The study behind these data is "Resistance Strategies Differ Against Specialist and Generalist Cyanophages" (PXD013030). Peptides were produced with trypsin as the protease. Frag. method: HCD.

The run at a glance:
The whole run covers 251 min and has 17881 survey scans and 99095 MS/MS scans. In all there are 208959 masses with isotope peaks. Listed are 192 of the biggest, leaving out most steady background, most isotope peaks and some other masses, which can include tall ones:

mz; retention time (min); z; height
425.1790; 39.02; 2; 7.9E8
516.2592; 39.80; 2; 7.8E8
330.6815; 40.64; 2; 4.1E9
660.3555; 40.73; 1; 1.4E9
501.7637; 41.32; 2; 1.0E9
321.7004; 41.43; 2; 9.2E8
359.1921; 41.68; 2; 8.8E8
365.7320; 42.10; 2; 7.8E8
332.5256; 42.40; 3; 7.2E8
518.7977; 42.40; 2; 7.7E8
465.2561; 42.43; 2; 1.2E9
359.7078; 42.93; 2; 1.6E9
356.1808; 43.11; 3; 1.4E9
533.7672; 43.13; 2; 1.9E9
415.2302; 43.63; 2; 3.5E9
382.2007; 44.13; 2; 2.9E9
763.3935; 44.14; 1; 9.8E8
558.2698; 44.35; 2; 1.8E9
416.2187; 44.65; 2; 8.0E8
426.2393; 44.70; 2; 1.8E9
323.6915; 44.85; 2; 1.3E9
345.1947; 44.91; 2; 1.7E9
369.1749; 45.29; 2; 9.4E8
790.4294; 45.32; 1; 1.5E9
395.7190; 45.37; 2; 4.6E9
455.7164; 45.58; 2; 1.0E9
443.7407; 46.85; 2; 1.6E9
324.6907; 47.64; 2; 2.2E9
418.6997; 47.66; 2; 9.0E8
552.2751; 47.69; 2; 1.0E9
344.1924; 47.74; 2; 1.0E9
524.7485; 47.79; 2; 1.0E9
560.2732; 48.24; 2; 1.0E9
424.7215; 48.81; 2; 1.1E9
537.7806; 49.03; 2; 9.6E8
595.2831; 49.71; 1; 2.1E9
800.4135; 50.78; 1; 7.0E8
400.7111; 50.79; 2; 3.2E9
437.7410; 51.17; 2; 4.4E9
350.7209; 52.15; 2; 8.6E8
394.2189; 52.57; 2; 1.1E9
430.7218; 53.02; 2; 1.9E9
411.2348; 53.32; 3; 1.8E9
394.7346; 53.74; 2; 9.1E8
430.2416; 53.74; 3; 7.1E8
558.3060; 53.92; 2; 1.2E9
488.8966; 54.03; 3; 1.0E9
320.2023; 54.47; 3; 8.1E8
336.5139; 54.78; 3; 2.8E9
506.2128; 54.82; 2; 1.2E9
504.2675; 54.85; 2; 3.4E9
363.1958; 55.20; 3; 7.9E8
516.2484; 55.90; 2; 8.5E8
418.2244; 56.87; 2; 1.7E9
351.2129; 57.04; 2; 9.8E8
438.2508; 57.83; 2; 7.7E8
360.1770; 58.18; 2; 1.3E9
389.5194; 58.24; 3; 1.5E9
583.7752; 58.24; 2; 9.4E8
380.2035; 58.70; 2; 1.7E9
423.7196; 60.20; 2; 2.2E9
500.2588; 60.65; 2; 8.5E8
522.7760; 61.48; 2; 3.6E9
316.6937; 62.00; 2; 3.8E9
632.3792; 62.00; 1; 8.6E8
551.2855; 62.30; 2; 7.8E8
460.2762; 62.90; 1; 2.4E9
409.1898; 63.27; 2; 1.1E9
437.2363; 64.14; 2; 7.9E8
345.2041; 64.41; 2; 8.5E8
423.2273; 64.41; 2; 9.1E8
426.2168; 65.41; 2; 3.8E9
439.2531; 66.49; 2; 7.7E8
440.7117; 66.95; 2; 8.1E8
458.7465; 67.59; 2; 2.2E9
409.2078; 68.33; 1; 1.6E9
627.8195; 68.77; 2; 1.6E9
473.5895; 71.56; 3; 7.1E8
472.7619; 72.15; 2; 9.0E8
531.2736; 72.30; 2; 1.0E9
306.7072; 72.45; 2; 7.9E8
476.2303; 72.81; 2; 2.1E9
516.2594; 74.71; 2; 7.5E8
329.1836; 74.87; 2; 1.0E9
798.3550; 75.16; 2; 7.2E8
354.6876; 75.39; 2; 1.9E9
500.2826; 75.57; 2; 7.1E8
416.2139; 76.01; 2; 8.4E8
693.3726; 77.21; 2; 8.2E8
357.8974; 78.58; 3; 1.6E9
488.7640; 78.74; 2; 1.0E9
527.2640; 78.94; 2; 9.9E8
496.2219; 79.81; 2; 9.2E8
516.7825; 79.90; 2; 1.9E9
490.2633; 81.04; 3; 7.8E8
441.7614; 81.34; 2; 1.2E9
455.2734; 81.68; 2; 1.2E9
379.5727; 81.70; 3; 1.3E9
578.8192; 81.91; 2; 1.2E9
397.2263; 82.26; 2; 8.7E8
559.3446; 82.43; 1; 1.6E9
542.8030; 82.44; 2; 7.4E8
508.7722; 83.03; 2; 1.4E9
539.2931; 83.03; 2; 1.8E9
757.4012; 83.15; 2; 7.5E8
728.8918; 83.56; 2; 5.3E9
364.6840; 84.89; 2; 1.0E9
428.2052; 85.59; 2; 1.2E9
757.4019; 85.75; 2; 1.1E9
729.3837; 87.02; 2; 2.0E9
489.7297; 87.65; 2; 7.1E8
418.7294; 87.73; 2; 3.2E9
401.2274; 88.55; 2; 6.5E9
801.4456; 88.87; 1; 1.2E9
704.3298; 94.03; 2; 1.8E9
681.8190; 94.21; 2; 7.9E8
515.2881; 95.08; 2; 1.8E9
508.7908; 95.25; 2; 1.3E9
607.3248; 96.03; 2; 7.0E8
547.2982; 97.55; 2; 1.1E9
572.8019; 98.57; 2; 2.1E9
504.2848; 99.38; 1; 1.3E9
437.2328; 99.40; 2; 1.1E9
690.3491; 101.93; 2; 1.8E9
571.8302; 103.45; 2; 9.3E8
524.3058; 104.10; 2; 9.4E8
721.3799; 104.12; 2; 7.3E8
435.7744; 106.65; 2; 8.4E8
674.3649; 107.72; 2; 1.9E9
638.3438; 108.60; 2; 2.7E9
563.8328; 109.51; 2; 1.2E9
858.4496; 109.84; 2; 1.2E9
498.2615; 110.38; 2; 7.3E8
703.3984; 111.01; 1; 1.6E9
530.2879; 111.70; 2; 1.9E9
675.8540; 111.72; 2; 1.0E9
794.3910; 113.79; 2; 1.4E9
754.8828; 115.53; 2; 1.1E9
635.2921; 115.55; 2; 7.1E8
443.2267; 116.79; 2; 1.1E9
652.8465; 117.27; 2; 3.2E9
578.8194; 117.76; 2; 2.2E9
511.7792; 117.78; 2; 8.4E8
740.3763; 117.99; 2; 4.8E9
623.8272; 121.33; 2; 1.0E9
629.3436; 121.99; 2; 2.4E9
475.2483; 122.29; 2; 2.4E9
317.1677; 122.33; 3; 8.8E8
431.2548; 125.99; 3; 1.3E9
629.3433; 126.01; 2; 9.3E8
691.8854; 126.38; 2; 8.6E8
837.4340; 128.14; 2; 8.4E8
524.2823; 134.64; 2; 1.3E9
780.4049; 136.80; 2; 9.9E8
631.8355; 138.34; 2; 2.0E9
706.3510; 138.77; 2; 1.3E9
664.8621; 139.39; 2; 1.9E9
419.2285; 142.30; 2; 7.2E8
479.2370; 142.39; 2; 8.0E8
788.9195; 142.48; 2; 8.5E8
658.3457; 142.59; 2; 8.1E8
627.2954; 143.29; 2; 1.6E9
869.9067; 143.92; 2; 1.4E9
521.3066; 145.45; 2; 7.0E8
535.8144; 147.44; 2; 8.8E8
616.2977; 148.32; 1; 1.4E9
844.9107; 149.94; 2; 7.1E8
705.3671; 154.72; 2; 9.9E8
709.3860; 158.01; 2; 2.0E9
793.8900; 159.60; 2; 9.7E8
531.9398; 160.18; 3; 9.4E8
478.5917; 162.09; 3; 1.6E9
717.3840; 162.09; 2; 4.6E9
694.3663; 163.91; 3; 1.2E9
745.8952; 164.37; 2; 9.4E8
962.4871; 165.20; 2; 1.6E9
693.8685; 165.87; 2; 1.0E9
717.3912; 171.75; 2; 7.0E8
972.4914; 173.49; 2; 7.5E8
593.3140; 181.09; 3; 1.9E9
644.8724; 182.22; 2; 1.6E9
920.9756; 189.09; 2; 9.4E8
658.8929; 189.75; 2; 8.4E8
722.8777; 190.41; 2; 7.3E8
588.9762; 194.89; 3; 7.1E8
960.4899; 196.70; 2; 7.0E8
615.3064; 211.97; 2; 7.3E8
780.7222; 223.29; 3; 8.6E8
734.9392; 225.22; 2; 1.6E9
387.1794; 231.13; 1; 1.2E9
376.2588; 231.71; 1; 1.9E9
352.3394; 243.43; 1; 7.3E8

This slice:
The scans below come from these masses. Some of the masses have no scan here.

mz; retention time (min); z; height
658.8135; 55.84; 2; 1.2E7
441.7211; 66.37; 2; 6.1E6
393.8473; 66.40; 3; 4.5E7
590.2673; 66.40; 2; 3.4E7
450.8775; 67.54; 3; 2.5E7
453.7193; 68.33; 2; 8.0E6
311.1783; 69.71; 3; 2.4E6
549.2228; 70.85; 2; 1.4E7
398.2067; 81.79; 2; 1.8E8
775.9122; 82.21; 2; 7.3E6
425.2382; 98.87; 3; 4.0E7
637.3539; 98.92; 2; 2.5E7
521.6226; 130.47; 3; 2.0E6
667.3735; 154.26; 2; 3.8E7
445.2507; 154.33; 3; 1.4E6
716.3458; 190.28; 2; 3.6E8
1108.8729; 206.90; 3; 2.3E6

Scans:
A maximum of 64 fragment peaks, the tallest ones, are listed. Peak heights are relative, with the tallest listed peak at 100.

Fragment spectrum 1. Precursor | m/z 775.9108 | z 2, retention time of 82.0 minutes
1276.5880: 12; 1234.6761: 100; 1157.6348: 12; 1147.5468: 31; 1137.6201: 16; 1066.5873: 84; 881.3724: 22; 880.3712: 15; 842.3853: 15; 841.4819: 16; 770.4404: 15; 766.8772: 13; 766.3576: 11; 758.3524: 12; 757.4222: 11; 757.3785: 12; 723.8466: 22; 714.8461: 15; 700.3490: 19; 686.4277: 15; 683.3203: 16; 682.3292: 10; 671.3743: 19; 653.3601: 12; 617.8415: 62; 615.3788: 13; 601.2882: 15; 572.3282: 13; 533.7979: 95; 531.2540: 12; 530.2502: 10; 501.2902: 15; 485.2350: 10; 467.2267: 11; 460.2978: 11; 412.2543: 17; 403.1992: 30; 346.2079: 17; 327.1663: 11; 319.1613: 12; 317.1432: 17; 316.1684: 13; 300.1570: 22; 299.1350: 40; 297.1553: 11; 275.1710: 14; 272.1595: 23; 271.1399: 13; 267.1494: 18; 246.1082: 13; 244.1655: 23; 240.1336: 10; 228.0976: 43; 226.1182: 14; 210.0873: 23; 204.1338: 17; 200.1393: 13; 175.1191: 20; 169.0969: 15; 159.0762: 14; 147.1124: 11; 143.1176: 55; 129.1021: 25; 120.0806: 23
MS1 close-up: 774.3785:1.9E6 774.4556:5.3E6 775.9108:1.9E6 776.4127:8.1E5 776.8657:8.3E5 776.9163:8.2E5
Proposed sequence: ASSAPAPQAVTSAPAPK [secure, 99%]
Peak assignments: {"129.1021": "y1-H2O", "147.1124": "y1", "159.0762": "b2", "169.0969": "internal AP", "226.1182": "internal PQ", "228.0976": "b3-H2O", "240.1336": "internal APA", "244.1655": "y2", "246.1082": "b3", "272.1595": "internal AVT", "297.1553": "internal APQ", "299.1350": "b4-H2O", "317.1432": "b4", "327.1663": "internal SAPA", "412.2543": "y4", "467.2267": "b6-H2O", "485.2350": "b6", "533.7979": "y11²⁺", "617.8415": "y13²⁺", "653.3601": "y14²⁺", "671.3743": "y7", "770.4404": "y8", "841.4819": "y9", "1066.5873": "y11", "1137.6201": "y12", "1234.6761": "y13"}

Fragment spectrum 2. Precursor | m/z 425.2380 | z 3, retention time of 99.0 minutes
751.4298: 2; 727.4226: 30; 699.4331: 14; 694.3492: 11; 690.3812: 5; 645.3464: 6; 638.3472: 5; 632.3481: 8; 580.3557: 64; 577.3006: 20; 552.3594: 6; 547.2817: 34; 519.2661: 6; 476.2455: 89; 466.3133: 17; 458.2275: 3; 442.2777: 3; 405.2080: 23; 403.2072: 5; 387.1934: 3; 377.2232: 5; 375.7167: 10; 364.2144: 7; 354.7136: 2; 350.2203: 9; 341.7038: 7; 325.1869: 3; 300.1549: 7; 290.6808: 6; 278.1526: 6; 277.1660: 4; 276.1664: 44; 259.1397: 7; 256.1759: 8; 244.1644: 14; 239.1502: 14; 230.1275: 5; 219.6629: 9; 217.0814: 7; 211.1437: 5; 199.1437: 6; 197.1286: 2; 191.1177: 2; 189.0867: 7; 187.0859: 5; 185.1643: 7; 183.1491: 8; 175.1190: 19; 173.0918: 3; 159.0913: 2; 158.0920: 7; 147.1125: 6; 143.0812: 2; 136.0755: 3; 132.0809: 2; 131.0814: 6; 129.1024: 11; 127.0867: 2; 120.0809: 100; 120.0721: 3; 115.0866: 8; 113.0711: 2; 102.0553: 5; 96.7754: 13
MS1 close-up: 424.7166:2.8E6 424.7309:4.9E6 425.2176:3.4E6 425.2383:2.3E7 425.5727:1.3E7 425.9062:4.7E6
Proposed sequence: VRPINFAAETR [secure, 99%]
Peak assignments: {"102.0553": "imm E", "115.0866": "internal AA-CO", "143.0812": "internal AA", "158.0920": "y1-NH3", "175.1190": "y1", "183.1491": "internal PI-CO", "211.1437": "internal PI", "239.1502": "b2-NH3", "256.1759": "b2", "259.1397": "y2-NH3", "276.1664": "y2", "290.6808": "b5²⁺", "325.1869": "internal PIN", "364.2144": "b6²⁺", "387.1934": "y3-H2O", "405.2080": "y3", "466.3133": "b4", "476.2455": "y4", "547.2817": "y5", "552.3594": "a5", "580.3557": "b5", "694.3492": "y6", "727.4226": "b6"}

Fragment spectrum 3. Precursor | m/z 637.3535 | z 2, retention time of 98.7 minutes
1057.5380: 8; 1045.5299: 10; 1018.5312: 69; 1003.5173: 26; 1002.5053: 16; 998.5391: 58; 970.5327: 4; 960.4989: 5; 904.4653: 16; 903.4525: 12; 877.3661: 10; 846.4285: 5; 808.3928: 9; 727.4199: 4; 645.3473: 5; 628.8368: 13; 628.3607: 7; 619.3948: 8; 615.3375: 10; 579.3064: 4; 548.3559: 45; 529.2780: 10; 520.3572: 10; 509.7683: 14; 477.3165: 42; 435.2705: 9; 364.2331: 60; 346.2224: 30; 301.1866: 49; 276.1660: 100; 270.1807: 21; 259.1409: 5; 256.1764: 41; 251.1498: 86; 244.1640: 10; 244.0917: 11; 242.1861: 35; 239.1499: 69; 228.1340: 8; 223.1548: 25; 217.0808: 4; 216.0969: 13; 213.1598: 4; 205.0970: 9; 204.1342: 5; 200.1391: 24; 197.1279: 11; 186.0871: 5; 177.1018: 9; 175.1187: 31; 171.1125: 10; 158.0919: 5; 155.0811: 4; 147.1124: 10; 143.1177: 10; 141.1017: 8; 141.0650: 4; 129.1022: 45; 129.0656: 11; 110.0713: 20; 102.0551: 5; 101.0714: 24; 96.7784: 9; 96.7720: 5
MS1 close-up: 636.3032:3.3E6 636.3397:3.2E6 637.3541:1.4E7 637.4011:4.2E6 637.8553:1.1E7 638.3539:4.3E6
Same neutral mass as scan 2, in a different charge state and at about the same time. Recurring here: scan 2's b2, b6, y1 and y2.
Proposed sequence: VRPINFAAETR [secure, 99%]
Peak assignments: {"102.0551": "imm E", "158.0919": "y1-NH3", "175.1187": "y1", "239.1499": "b2-NH3", "256.1764": "b2", "259.1409": "y2-NH3", "276.1660": "y2", "509.7683": "y9²⁺", "579.3064": "y10-NH3²⁺", "628.8368": "p-NH3²⁺", "727.4199": "b6", "808.3928": "y7", "998.5391": "b9", "1018.5312": "y9"}

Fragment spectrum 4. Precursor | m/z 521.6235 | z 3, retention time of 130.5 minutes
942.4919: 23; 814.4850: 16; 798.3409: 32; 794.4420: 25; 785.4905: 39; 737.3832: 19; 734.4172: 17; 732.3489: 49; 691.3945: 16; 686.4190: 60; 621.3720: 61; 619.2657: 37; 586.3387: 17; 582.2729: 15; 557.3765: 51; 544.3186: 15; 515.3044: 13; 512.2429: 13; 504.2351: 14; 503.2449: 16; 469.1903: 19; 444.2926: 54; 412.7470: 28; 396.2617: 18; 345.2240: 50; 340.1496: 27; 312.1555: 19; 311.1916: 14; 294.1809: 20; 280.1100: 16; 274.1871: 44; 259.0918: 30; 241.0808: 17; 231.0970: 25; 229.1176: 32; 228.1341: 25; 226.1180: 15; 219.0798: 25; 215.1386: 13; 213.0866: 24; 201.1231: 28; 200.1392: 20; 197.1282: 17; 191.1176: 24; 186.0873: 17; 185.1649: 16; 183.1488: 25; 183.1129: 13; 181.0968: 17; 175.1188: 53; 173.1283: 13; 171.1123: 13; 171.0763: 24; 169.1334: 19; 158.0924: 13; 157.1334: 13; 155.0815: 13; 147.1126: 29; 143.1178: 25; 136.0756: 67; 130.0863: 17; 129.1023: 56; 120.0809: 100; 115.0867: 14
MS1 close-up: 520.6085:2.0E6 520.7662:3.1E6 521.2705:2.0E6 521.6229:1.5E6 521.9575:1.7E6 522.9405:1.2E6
Proposed sequence: KGPLPQPLIDDDVR [secure, 99%]
Peak assignments: {"158.0924": "y1-NH3", "175.1188": "y1", "274.1871": "y2", "311.1916": "b6²⁺", "396.2617": "b4", "504.2351": "y4", "619.2657": "y5", "621.3720": "b6", "732.3489": "y6", "814.4850": "b8-NH3", "942.4919": "y8"}

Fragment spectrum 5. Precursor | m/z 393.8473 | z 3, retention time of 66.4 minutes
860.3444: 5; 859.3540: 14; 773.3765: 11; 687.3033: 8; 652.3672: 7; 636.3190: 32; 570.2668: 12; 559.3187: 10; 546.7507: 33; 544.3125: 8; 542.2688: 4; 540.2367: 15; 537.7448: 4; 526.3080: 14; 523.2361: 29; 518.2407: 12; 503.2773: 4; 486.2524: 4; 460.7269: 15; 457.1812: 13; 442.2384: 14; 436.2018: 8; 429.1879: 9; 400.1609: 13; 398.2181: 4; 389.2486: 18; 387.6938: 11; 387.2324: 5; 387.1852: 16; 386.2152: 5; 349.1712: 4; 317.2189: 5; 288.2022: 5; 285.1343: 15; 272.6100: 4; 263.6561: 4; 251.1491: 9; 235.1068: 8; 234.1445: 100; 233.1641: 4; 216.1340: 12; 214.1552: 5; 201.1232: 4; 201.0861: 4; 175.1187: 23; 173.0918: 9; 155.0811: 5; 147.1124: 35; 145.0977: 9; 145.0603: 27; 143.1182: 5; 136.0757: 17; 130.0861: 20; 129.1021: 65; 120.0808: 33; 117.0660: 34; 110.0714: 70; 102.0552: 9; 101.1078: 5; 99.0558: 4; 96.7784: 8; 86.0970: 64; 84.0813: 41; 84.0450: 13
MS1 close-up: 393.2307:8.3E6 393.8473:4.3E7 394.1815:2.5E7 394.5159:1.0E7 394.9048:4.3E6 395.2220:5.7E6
Proposed sequence: SGDFHLSSDSK [secure, 99%]
Peak assignments: {"84.0813": "imm K-NH3", "86.0970": "imm L/I", "101.1078": "imm K", "110.0714": "imm H", "117.0660": "a2", "120.0808": "imm F", "129.1021": "y1-H2O", "130.0861": "y1-NH3", "145.0603": "b2", "147.1124": "y1", "201.1232": "internal LS", "216.1340": "y2-H2O", "234.1445": "y2", "251.1491": "internal HL", "272.6100": "b5²⁺", "285.1343": "internal FH", "349.1712": "y3", "398.2181": "internal FHL", "400.1609": "internal DFH", "436.2018": "y4", "457.1812": "internal GDFH", "460.7269": "y8²⁺", "518.2407": "y9²⁺", "523.2361": "y5", "537.7448": "y10-H2O²⁺", "546.7507": "y10²⁺", "636.3190": "y6", "773.3765": "y7"}

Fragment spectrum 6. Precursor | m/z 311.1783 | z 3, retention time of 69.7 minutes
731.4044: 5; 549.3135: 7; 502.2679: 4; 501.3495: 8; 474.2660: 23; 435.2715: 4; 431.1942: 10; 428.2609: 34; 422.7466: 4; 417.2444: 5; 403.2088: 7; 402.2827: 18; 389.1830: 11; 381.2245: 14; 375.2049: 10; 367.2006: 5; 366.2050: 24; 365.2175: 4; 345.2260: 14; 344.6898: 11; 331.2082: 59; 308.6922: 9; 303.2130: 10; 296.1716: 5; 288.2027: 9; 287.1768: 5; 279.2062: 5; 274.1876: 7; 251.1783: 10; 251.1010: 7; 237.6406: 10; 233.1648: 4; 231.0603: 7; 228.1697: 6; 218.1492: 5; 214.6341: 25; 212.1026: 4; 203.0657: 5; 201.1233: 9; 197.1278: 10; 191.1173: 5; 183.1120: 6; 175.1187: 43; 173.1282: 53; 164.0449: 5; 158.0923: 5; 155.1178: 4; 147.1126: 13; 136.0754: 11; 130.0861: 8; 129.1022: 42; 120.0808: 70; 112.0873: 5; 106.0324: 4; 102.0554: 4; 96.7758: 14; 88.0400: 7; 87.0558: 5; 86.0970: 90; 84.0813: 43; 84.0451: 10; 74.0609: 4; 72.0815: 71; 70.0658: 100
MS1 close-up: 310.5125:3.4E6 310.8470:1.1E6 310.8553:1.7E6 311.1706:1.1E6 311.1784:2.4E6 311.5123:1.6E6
Proposed sequence: SIDDVVKR [secure, 99%]
Peak assignments: {"72.0815": "imm V", "84.0813": "imm K-NH3", "86.0970": "imm L/I", "88.0400": "imm D", "112.0873": "imm R-NH3", "158.0923": "y1-NH3", "173.1282": "a2", "175.1187": "y1", "183.1120": "b2-H2O", "201.1233": "b2", "251.1783": "y4²⁺", "303.2130": "y2", "308.6922": "y5²⁺", "366.2050": "y6²⁺", "402.2827": "y3", "422.7466": "y7²⁺", "501.3495": "y4", "731.4044": "y6"}

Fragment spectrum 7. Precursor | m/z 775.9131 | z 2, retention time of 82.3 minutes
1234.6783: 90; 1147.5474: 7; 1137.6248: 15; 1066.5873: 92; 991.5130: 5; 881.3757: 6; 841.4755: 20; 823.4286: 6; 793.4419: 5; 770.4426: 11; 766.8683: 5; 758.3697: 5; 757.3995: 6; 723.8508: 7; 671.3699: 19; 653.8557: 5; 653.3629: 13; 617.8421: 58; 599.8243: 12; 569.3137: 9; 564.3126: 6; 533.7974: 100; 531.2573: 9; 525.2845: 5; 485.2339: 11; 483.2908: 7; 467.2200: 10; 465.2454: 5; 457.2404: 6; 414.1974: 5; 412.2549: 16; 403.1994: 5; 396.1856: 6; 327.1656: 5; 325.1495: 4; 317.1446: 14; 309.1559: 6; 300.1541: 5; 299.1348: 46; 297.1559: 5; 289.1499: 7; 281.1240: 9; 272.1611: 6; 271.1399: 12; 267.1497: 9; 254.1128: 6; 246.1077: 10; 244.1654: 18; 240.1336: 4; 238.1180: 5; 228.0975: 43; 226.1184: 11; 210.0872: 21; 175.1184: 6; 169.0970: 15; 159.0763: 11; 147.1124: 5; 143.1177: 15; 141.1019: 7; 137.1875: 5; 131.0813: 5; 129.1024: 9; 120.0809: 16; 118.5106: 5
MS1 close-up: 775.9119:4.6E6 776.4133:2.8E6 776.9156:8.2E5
The same precursor as scan 1 and at about the same time. The peaks in common include scan 1's y8, y9, y11, y11²⁺, y12, y13, y13²⁺ and y14²⁺.
Proposed sequence: ASSAPAPQAVTSAPAPK [secure, 99%]
Peak assignments: {"129.1024": "y1-H2O", "131.0813": "a2", "141.1019": "internal AP-CO", "147.1124": "y1", "159.0763": "b2", "169.0970": "internal AP", "226.1184": "internal PQ", "228.0975": "b3-H2O", "240.1336": "internal APA", "244.1654": "y2", "246.1077": "b3", "272.1611": "internal AVT", "289.1499": "a4", "297.1559": "internal APQ", "299.1348": "b4-H2O", "317.1446": "b4", "327.1656": "internal SAPA", "396.1856": "b5-H2O", "412.2549": "y4", "414.1974": "b5", "457.2404": "a6", "465.2454": "internal PAPQA", "467.2200": "b6-H2O", "483.2908": "y5", "485.2339": "b6", "525.2845": "y11-NH3²⁺", "533.7974": "y11²⁺", "564.3126": "internal PAPQAV", "569.3137": "y12²⁺", "617.8421": "y13²⁺", "653.3629": "y14²⁺", "671.3699": "y7", "770.4426": "y8", "841.4755": "y9", "1066.5873": "y11", "1137.6248": "y12", "1234.6783": "y13"}

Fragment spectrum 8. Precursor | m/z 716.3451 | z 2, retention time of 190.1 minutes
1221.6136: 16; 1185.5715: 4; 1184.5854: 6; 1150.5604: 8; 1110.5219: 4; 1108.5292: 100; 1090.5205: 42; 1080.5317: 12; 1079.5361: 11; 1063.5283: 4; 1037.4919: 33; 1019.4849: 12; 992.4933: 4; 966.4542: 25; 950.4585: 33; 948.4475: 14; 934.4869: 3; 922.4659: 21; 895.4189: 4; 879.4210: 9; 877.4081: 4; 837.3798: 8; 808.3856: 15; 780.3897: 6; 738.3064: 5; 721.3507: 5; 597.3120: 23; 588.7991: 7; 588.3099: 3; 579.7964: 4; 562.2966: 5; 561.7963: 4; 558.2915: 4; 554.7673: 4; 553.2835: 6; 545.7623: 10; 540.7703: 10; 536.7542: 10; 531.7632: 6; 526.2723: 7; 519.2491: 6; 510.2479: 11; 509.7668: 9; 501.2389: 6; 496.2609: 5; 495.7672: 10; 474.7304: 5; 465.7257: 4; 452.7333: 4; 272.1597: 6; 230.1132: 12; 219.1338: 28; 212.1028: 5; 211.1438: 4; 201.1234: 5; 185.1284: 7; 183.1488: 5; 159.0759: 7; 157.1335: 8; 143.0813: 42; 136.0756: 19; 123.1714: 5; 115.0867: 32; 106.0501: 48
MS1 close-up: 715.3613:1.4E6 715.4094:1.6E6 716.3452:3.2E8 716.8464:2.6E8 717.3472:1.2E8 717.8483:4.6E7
Proposed sequence: unassigned

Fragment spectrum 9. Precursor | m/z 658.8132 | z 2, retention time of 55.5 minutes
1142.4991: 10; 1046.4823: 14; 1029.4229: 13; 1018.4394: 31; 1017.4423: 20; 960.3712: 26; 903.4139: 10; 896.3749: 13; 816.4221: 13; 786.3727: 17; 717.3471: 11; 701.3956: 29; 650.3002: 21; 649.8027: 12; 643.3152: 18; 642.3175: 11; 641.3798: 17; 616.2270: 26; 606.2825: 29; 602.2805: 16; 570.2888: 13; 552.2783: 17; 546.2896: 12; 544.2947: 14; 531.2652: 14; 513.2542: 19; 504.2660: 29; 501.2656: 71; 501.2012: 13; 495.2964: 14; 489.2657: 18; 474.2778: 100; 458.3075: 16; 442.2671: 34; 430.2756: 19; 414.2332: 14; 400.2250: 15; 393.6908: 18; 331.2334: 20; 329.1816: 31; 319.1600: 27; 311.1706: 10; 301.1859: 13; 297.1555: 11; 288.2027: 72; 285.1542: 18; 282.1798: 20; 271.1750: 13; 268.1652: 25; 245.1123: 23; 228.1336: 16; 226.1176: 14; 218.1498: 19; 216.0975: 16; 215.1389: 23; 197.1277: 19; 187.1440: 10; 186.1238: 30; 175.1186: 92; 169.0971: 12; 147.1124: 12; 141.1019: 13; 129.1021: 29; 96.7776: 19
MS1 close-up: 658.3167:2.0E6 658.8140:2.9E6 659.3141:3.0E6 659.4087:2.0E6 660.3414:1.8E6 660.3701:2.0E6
Proposed sequence: [+57.0215]-GRDDDNEAVIR [favoured, 65%]
Peak assignments: {"175.1186": "y1", "271.1750": "y2-NH3", "288.2027": "y2", "458.3075": "y4", "501.2012": "b4", "616.2270": "b5", "649.8027": "p-H2O²⁺", "650.3002": "p-NH3²⁺", "701.3956": "y6", "816.4221": "y7", "1029.4229": "b9", "1046.4823": "y9", "1142.4991": "b10"}

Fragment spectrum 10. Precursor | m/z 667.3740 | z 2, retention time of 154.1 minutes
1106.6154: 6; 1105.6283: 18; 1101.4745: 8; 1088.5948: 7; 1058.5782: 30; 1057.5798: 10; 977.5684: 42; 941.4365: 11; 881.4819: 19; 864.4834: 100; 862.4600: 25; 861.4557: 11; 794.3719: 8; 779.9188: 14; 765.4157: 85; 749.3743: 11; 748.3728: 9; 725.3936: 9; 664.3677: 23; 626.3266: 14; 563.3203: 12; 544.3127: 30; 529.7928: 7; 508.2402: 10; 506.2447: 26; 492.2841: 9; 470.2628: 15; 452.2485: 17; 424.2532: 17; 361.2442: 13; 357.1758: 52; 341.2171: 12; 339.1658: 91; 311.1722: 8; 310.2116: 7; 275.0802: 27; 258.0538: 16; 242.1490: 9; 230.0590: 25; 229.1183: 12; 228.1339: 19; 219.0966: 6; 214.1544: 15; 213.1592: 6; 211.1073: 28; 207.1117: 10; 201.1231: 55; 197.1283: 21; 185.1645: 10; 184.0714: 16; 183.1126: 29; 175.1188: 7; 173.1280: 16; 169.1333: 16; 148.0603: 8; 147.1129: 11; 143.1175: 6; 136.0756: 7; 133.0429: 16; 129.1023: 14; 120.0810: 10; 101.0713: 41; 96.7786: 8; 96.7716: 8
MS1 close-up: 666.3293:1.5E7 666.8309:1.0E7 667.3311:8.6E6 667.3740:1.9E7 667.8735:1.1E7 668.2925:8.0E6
Proposed sequence: EVQIVTTAMTLK [secure, 99%]
Peak assignments: {"101.0713": "imm Q", "129.1023": "y1-H2O", "147.1129": "y1", "185.1645": "internal IV-CO", "201.1231": "a2", "211.1073": "b2-H2O", "213.1592": "internal IV", "214.1544": "internal QI-CO", "228.1339": "internal VQ", "229.1183": "b2", "242.1490": "internal QI", "339.1658": "b3-H2O", "341.2171": "internal VQI", "357.1758": "b3", "361.2442": "y3", "452.2485": "b4-H2O", "470.2628": "b4", "492.2841": "y4", "544.3127": "y10-H2O²⁺", "563.3203": "y5", "664.3677": "y6", "765.4157": "y7", "864.4834": "y8", "977.5684": "y9", "1088.5948": "y10-NH3", "1105.6283": "y10"}
Likely interfering peptide: C[+57.0215]NPVLLEPMMK, charge 2, m/z 666.33; its peaks: b2 275.0802, y4 506.2447, y6 748.3728, y7 861.4557, y9 1057.5798

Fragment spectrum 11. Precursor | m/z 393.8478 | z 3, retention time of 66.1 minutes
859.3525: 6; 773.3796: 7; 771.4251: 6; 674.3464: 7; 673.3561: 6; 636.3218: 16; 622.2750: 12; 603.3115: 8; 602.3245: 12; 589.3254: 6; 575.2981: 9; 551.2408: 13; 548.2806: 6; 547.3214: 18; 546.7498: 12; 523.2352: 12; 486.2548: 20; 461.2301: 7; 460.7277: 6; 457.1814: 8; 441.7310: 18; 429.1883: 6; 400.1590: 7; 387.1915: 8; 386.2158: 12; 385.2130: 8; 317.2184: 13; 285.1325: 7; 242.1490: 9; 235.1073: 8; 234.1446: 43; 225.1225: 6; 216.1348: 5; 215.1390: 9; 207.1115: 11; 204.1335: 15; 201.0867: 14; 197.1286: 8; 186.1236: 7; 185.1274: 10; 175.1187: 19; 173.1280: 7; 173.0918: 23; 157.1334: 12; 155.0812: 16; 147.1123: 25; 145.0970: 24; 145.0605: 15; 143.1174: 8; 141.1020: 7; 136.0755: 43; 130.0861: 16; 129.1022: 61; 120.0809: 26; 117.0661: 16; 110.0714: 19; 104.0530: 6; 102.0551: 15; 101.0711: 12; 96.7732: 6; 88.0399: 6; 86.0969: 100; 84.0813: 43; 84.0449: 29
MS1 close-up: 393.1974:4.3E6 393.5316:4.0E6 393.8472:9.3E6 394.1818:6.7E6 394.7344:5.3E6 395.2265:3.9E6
Same precursor as scan 5 and at about the same time. Shared peaks include scan 5's b2, y1, y2, y5, y6, y7, y8²⁺ and y10²⁺.
Proposed sequence: SGDFHLSSDSK [secure, 99%]
Peak assignments: {"84.0813": "imm K-NH3", "86.0969": "imm L/I", "88.0399": "imm D", "110.0714": "imm H", "117.0661": "a2", "120.0809": "imm F", "129.1022": "y1-H2O", "130.0861": "y1-NH3", "145.0605": "b2", "147.1123": "y1", "216.1348": "y2-H2O", "234.1446": "y2", "387.1915": "y7²⁺", "400.1590": "internal DFH", "457.1814": "internal GDFH", "460.7277": "y8²⁺", "523.2352": "y5", "546.7498": "y10²⁺", "636.3218": "y6", "773.3796": "y7"}

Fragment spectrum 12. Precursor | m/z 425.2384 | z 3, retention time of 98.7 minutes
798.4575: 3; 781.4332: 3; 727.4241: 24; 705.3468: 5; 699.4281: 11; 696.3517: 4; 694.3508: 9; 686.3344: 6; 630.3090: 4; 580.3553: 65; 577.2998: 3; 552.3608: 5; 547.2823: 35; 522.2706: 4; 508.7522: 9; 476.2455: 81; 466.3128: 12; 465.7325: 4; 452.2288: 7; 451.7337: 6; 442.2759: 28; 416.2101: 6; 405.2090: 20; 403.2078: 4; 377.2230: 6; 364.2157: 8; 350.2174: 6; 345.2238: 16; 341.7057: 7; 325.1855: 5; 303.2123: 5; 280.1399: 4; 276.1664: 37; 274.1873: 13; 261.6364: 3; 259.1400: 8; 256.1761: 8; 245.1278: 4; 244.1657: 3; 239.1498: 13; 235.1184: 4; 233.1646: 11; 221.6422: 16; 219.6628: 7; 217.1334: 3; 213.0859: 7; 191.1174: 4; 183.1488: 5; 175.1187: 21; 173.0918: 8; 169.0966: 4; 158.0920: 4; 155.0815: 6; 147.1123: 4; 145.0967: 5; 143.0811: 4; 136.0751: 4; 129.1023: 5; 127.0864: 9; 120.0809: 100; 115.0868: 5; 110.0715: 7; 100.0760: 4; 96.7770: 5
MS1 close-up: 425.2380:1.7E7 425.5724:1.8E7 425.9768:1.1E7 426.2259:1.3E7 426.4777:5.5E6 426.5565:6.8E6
Same neutral mass as scan 3, at another charge and at about the same time. Shared peaks include that scan's b2, b6, y1 and y2.
Proposed sequence: VRPINFAAETR [secure, 99%]
Peak assignments: {"115.0868": "internal AA-CO", "120.0809": "b2-NH3²⁺", "143.0811": "internal AA", "158.0920": "y1-NH3", "175.1187": "y1", "239.1498": "b2-NH3", "256.1761": "b2", "259.1400": "y2-NH3", "276.1664": "y2", "325.1855": "internal PIN", "364.2157": "b6²⁺", "405.2090": "y3", "466.3128": "b4", "476.2455": "y4", "547.2823": "y5", "552.3608": "a5", "580.3553": "b5", "694.3508": "y6", "699.4281": "a6", "727.4241": "b6", "781.4332": "b7-NH3", "798.4575": "b7"}

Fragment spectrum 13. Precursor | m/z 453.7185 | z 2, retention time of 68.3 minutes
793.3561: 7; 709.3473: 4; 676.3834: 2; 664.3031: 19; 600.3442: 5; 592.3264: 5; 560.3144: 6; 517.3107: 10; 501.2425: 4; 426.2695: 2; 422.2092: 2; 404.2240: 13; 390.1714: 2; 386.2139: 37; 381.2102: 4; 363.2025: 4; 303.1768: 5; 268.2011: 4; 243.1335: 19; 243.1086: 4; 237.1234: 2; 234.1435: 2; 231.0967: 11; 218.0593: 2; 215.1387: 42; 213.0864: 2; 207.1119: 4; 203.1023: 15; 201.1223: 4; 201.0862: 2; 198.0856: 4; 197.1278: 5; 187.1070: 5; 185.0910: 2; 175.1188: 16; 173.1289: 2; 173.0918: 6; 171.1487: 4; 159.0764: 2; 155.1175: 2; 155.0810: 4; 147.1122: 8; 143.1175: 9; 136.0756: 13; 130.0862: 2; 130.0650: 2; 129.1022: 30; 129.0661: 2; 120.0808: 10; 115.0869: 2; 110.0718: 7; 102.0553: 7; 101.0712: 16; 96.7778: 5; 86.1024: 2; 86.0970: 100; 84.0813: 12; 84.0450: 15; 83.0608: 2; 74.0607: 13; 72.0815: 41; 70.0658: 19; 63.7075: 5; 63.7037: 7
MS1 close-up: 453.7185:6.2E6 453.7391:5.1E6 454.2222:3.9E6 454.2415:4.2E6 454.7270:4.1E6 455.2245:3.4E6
Proposed sequence: IEYDPNR [favoured, 75%]; or LEYDPNR [outside chance, 5%]
The sequence fits with Ile and with Leu.
Peak assignments (top candidate): {"70.0658": "imm P", "84.0450": "imm E-H2O", "86.0970": "imm L/I", "102.0553": "imm E", "136.0756": "imm Y", "175.1188": "y1", "185.0910": "internal DP-CO", "213.0864": "internal DP", "215.1387": "a2", "243.1335": "b2", "386.2139": "y3", "501.2425": "y4", "664.3031": "y5"}

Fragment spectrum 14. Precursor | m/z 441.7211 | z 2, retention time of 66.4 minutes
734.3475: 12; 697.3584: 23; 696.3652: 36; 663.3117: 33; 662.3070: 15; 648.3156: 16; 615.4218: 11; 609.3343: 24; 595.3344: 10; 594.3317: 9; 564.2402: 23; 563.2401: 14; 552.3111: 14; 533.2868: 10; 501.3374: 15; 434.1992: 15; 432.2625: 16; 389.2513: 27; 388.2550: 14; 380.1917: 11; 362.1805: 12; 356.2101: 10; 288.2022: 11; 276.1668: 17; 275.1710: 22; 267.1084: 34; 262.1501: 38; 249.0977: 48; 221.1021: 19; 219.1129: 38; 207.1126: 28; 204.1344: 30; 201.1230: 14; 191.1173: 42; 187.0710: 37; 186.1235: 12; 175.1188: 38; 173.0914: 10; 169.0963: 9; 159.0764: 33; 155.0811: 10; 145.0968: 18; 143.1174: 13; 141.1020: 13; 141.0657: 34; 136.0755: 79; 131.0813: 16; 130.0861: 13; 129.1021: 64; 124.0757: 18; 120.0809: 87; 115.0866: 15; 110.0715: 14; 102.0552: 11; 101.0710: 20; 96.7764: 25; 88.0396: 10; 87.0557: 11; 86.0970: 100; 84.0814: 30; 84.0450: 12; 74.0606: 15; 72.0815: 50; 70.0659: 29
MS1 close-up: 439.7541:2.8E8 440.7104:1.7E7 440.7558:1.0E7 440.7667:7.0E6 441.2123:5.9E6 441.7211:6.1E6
Proposed sequence: ADSGYLTR [secure, 99%]
Peak assignments: {"74.0606": "imm T", "86.0970": "imm L/I", "88.0396": "imm D", "136.0755": "imm Y", "159.0764": "a2", "175.1188": "y1", "187.0710": "b2", "276.1668": "y2", "389.2513": "y3", "552.3111": "y4", "609.3343": "y5", "696.3652": "y6"}

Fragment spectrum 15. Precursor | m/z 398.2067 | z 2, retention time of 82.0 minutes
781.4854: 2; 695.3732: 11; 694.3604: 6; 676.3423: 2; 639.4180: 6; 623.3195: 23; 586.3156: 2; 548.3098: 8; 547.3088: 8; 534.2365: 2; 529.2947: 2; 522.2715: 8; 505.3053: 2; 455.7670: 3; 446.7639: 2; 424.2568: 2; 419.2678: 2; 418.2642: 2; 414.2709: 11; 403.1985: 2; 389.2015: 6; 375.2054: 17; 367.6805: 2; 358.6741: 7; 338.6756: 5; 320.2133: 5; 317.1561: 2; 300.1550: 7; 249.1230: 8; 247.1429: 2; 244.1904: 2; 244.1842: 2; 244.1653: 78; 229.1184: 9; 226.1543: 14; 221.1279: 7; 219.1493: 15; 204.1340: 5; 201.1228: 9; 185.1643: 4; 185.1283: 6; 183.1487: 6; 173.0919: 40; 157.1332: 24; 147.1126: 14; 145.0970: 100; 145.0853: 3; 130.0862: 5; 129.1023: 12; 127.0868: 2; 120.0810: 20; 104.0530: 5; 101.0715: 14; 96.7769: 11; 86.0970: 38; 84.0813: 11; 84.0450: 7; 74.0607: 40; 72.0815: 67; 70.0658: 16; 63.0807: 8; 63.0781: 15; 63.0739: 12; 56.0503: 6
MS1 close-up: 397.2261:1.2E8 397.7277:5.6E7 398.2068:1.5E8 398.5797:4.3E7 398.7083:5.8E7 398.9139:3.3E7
Proposed sequence: TATFMPK [secure, 99%]
Peak assignments: {"70.0658": "imm P", "74.0607": "a1", "84.0813": "imm K-NH3", "104.0530": "imm M", "120.0810": "imm F", "129.1023": "y1-H2O", "130.0862": "y1-NH3", "145.0970": "a2", "147.1126": "y1", "173.0919": "b2", "221.1279": "internal TF-CO", "226.1543": "y2-H2O", "244.1653": "y2", "249.1230": "internal TF", "338.6756": "y6-H2O²⁺", "375.2054": "y3", "389.2015": "p-H2O²⁺", "403.1985": "b4-H2O", "522.2715": "y4", "534.2365": "b5-H2O", "623.3195": "y5", "676.3423": "y6-H2O", "694.3604": "y6"}

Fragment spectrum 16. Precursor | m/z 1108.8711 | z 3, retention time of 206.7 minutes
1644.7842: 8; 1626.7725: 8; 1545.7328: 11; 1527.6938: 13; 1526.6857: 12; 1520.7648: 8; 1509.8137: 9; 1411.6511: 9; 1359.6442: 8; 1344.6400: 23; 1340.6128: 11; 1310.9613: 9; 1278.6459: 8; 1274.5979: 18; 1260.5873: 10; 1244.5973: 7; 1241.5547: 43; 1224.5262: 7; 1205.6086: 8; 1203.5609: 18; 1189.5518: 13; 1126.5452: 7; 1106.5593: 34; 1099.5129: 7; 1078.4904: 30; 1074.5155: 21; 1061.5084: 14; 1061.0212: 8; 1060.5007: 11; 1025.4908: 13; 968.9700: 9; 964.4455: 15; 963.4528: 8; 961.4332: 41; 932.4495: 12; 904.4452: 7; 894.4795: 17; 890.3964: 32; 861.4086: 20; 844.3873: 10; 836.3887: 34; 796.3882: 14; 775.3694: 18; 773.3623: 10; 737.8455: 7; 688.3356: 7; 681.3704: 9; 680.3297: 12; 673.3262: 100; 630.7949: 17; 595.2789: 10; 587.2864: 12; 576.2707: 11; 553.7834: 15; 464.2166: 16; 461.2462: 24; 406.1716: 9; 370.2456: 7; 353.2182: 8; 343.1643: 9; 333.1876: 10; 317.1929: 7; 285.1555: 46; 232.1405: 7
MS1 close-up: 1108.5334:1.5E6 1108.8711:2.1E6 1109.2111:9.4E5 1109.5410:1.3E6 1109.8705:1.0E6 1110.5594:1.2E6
Proposed sequence: DAPQRLDPLQASDLSAEELAELADSNDAAAAR with an M+1 precursor [probable, 90%]
Peak assignments: {"285.1555": "internal AAAA", "317.1929": "y3", "681.3704": "b6", "688.3356": "y7", "775.3694": "y8", "796.3882": "b7", "890.3964": "y9", "904.4452": "b17²⁺", "961.4332": "y10", "968.9700": "b18²⁺", "1061.0212": "b20²⁺", "1074.5155": "y11", "1203.5609": "y12", "1274.5979": "y13", "1520.7648": "b14"}

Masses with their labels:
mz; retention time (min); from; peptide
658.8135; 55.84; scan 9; [+57.0215]-GRDDDNEAVIR (uncertain)
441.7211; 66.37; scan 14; ADSGYLTR
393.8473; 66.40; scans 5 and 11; SGDFHLSSDSK
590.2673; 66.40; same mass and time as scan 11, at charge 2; SGDFHLSSDSK
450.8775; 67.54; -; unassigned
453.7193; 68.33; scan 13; IEYDPNR (uncertain)
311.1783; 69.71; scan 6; SIDDVVKR
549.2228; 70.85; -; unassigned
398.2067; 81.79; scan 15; TATFMPK
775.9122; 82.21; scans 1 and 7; ASSAPAPQAVTSAPAPK
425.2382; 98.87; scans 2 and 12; VRPINFAAETR
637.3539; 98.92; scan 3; VRPINFAAETR
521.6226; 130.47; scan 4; KGPLPQPLIDDDVR
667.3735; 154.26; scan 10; EVQIVTTAMTLK
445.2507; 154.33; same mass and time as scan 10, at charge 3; EVQIVTTAMTLK
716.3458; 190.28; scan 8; unassigned
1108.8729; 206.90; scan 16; DAPQRLDPLQASDLSAEELAELADSNDAAAAR with an M+1 precursor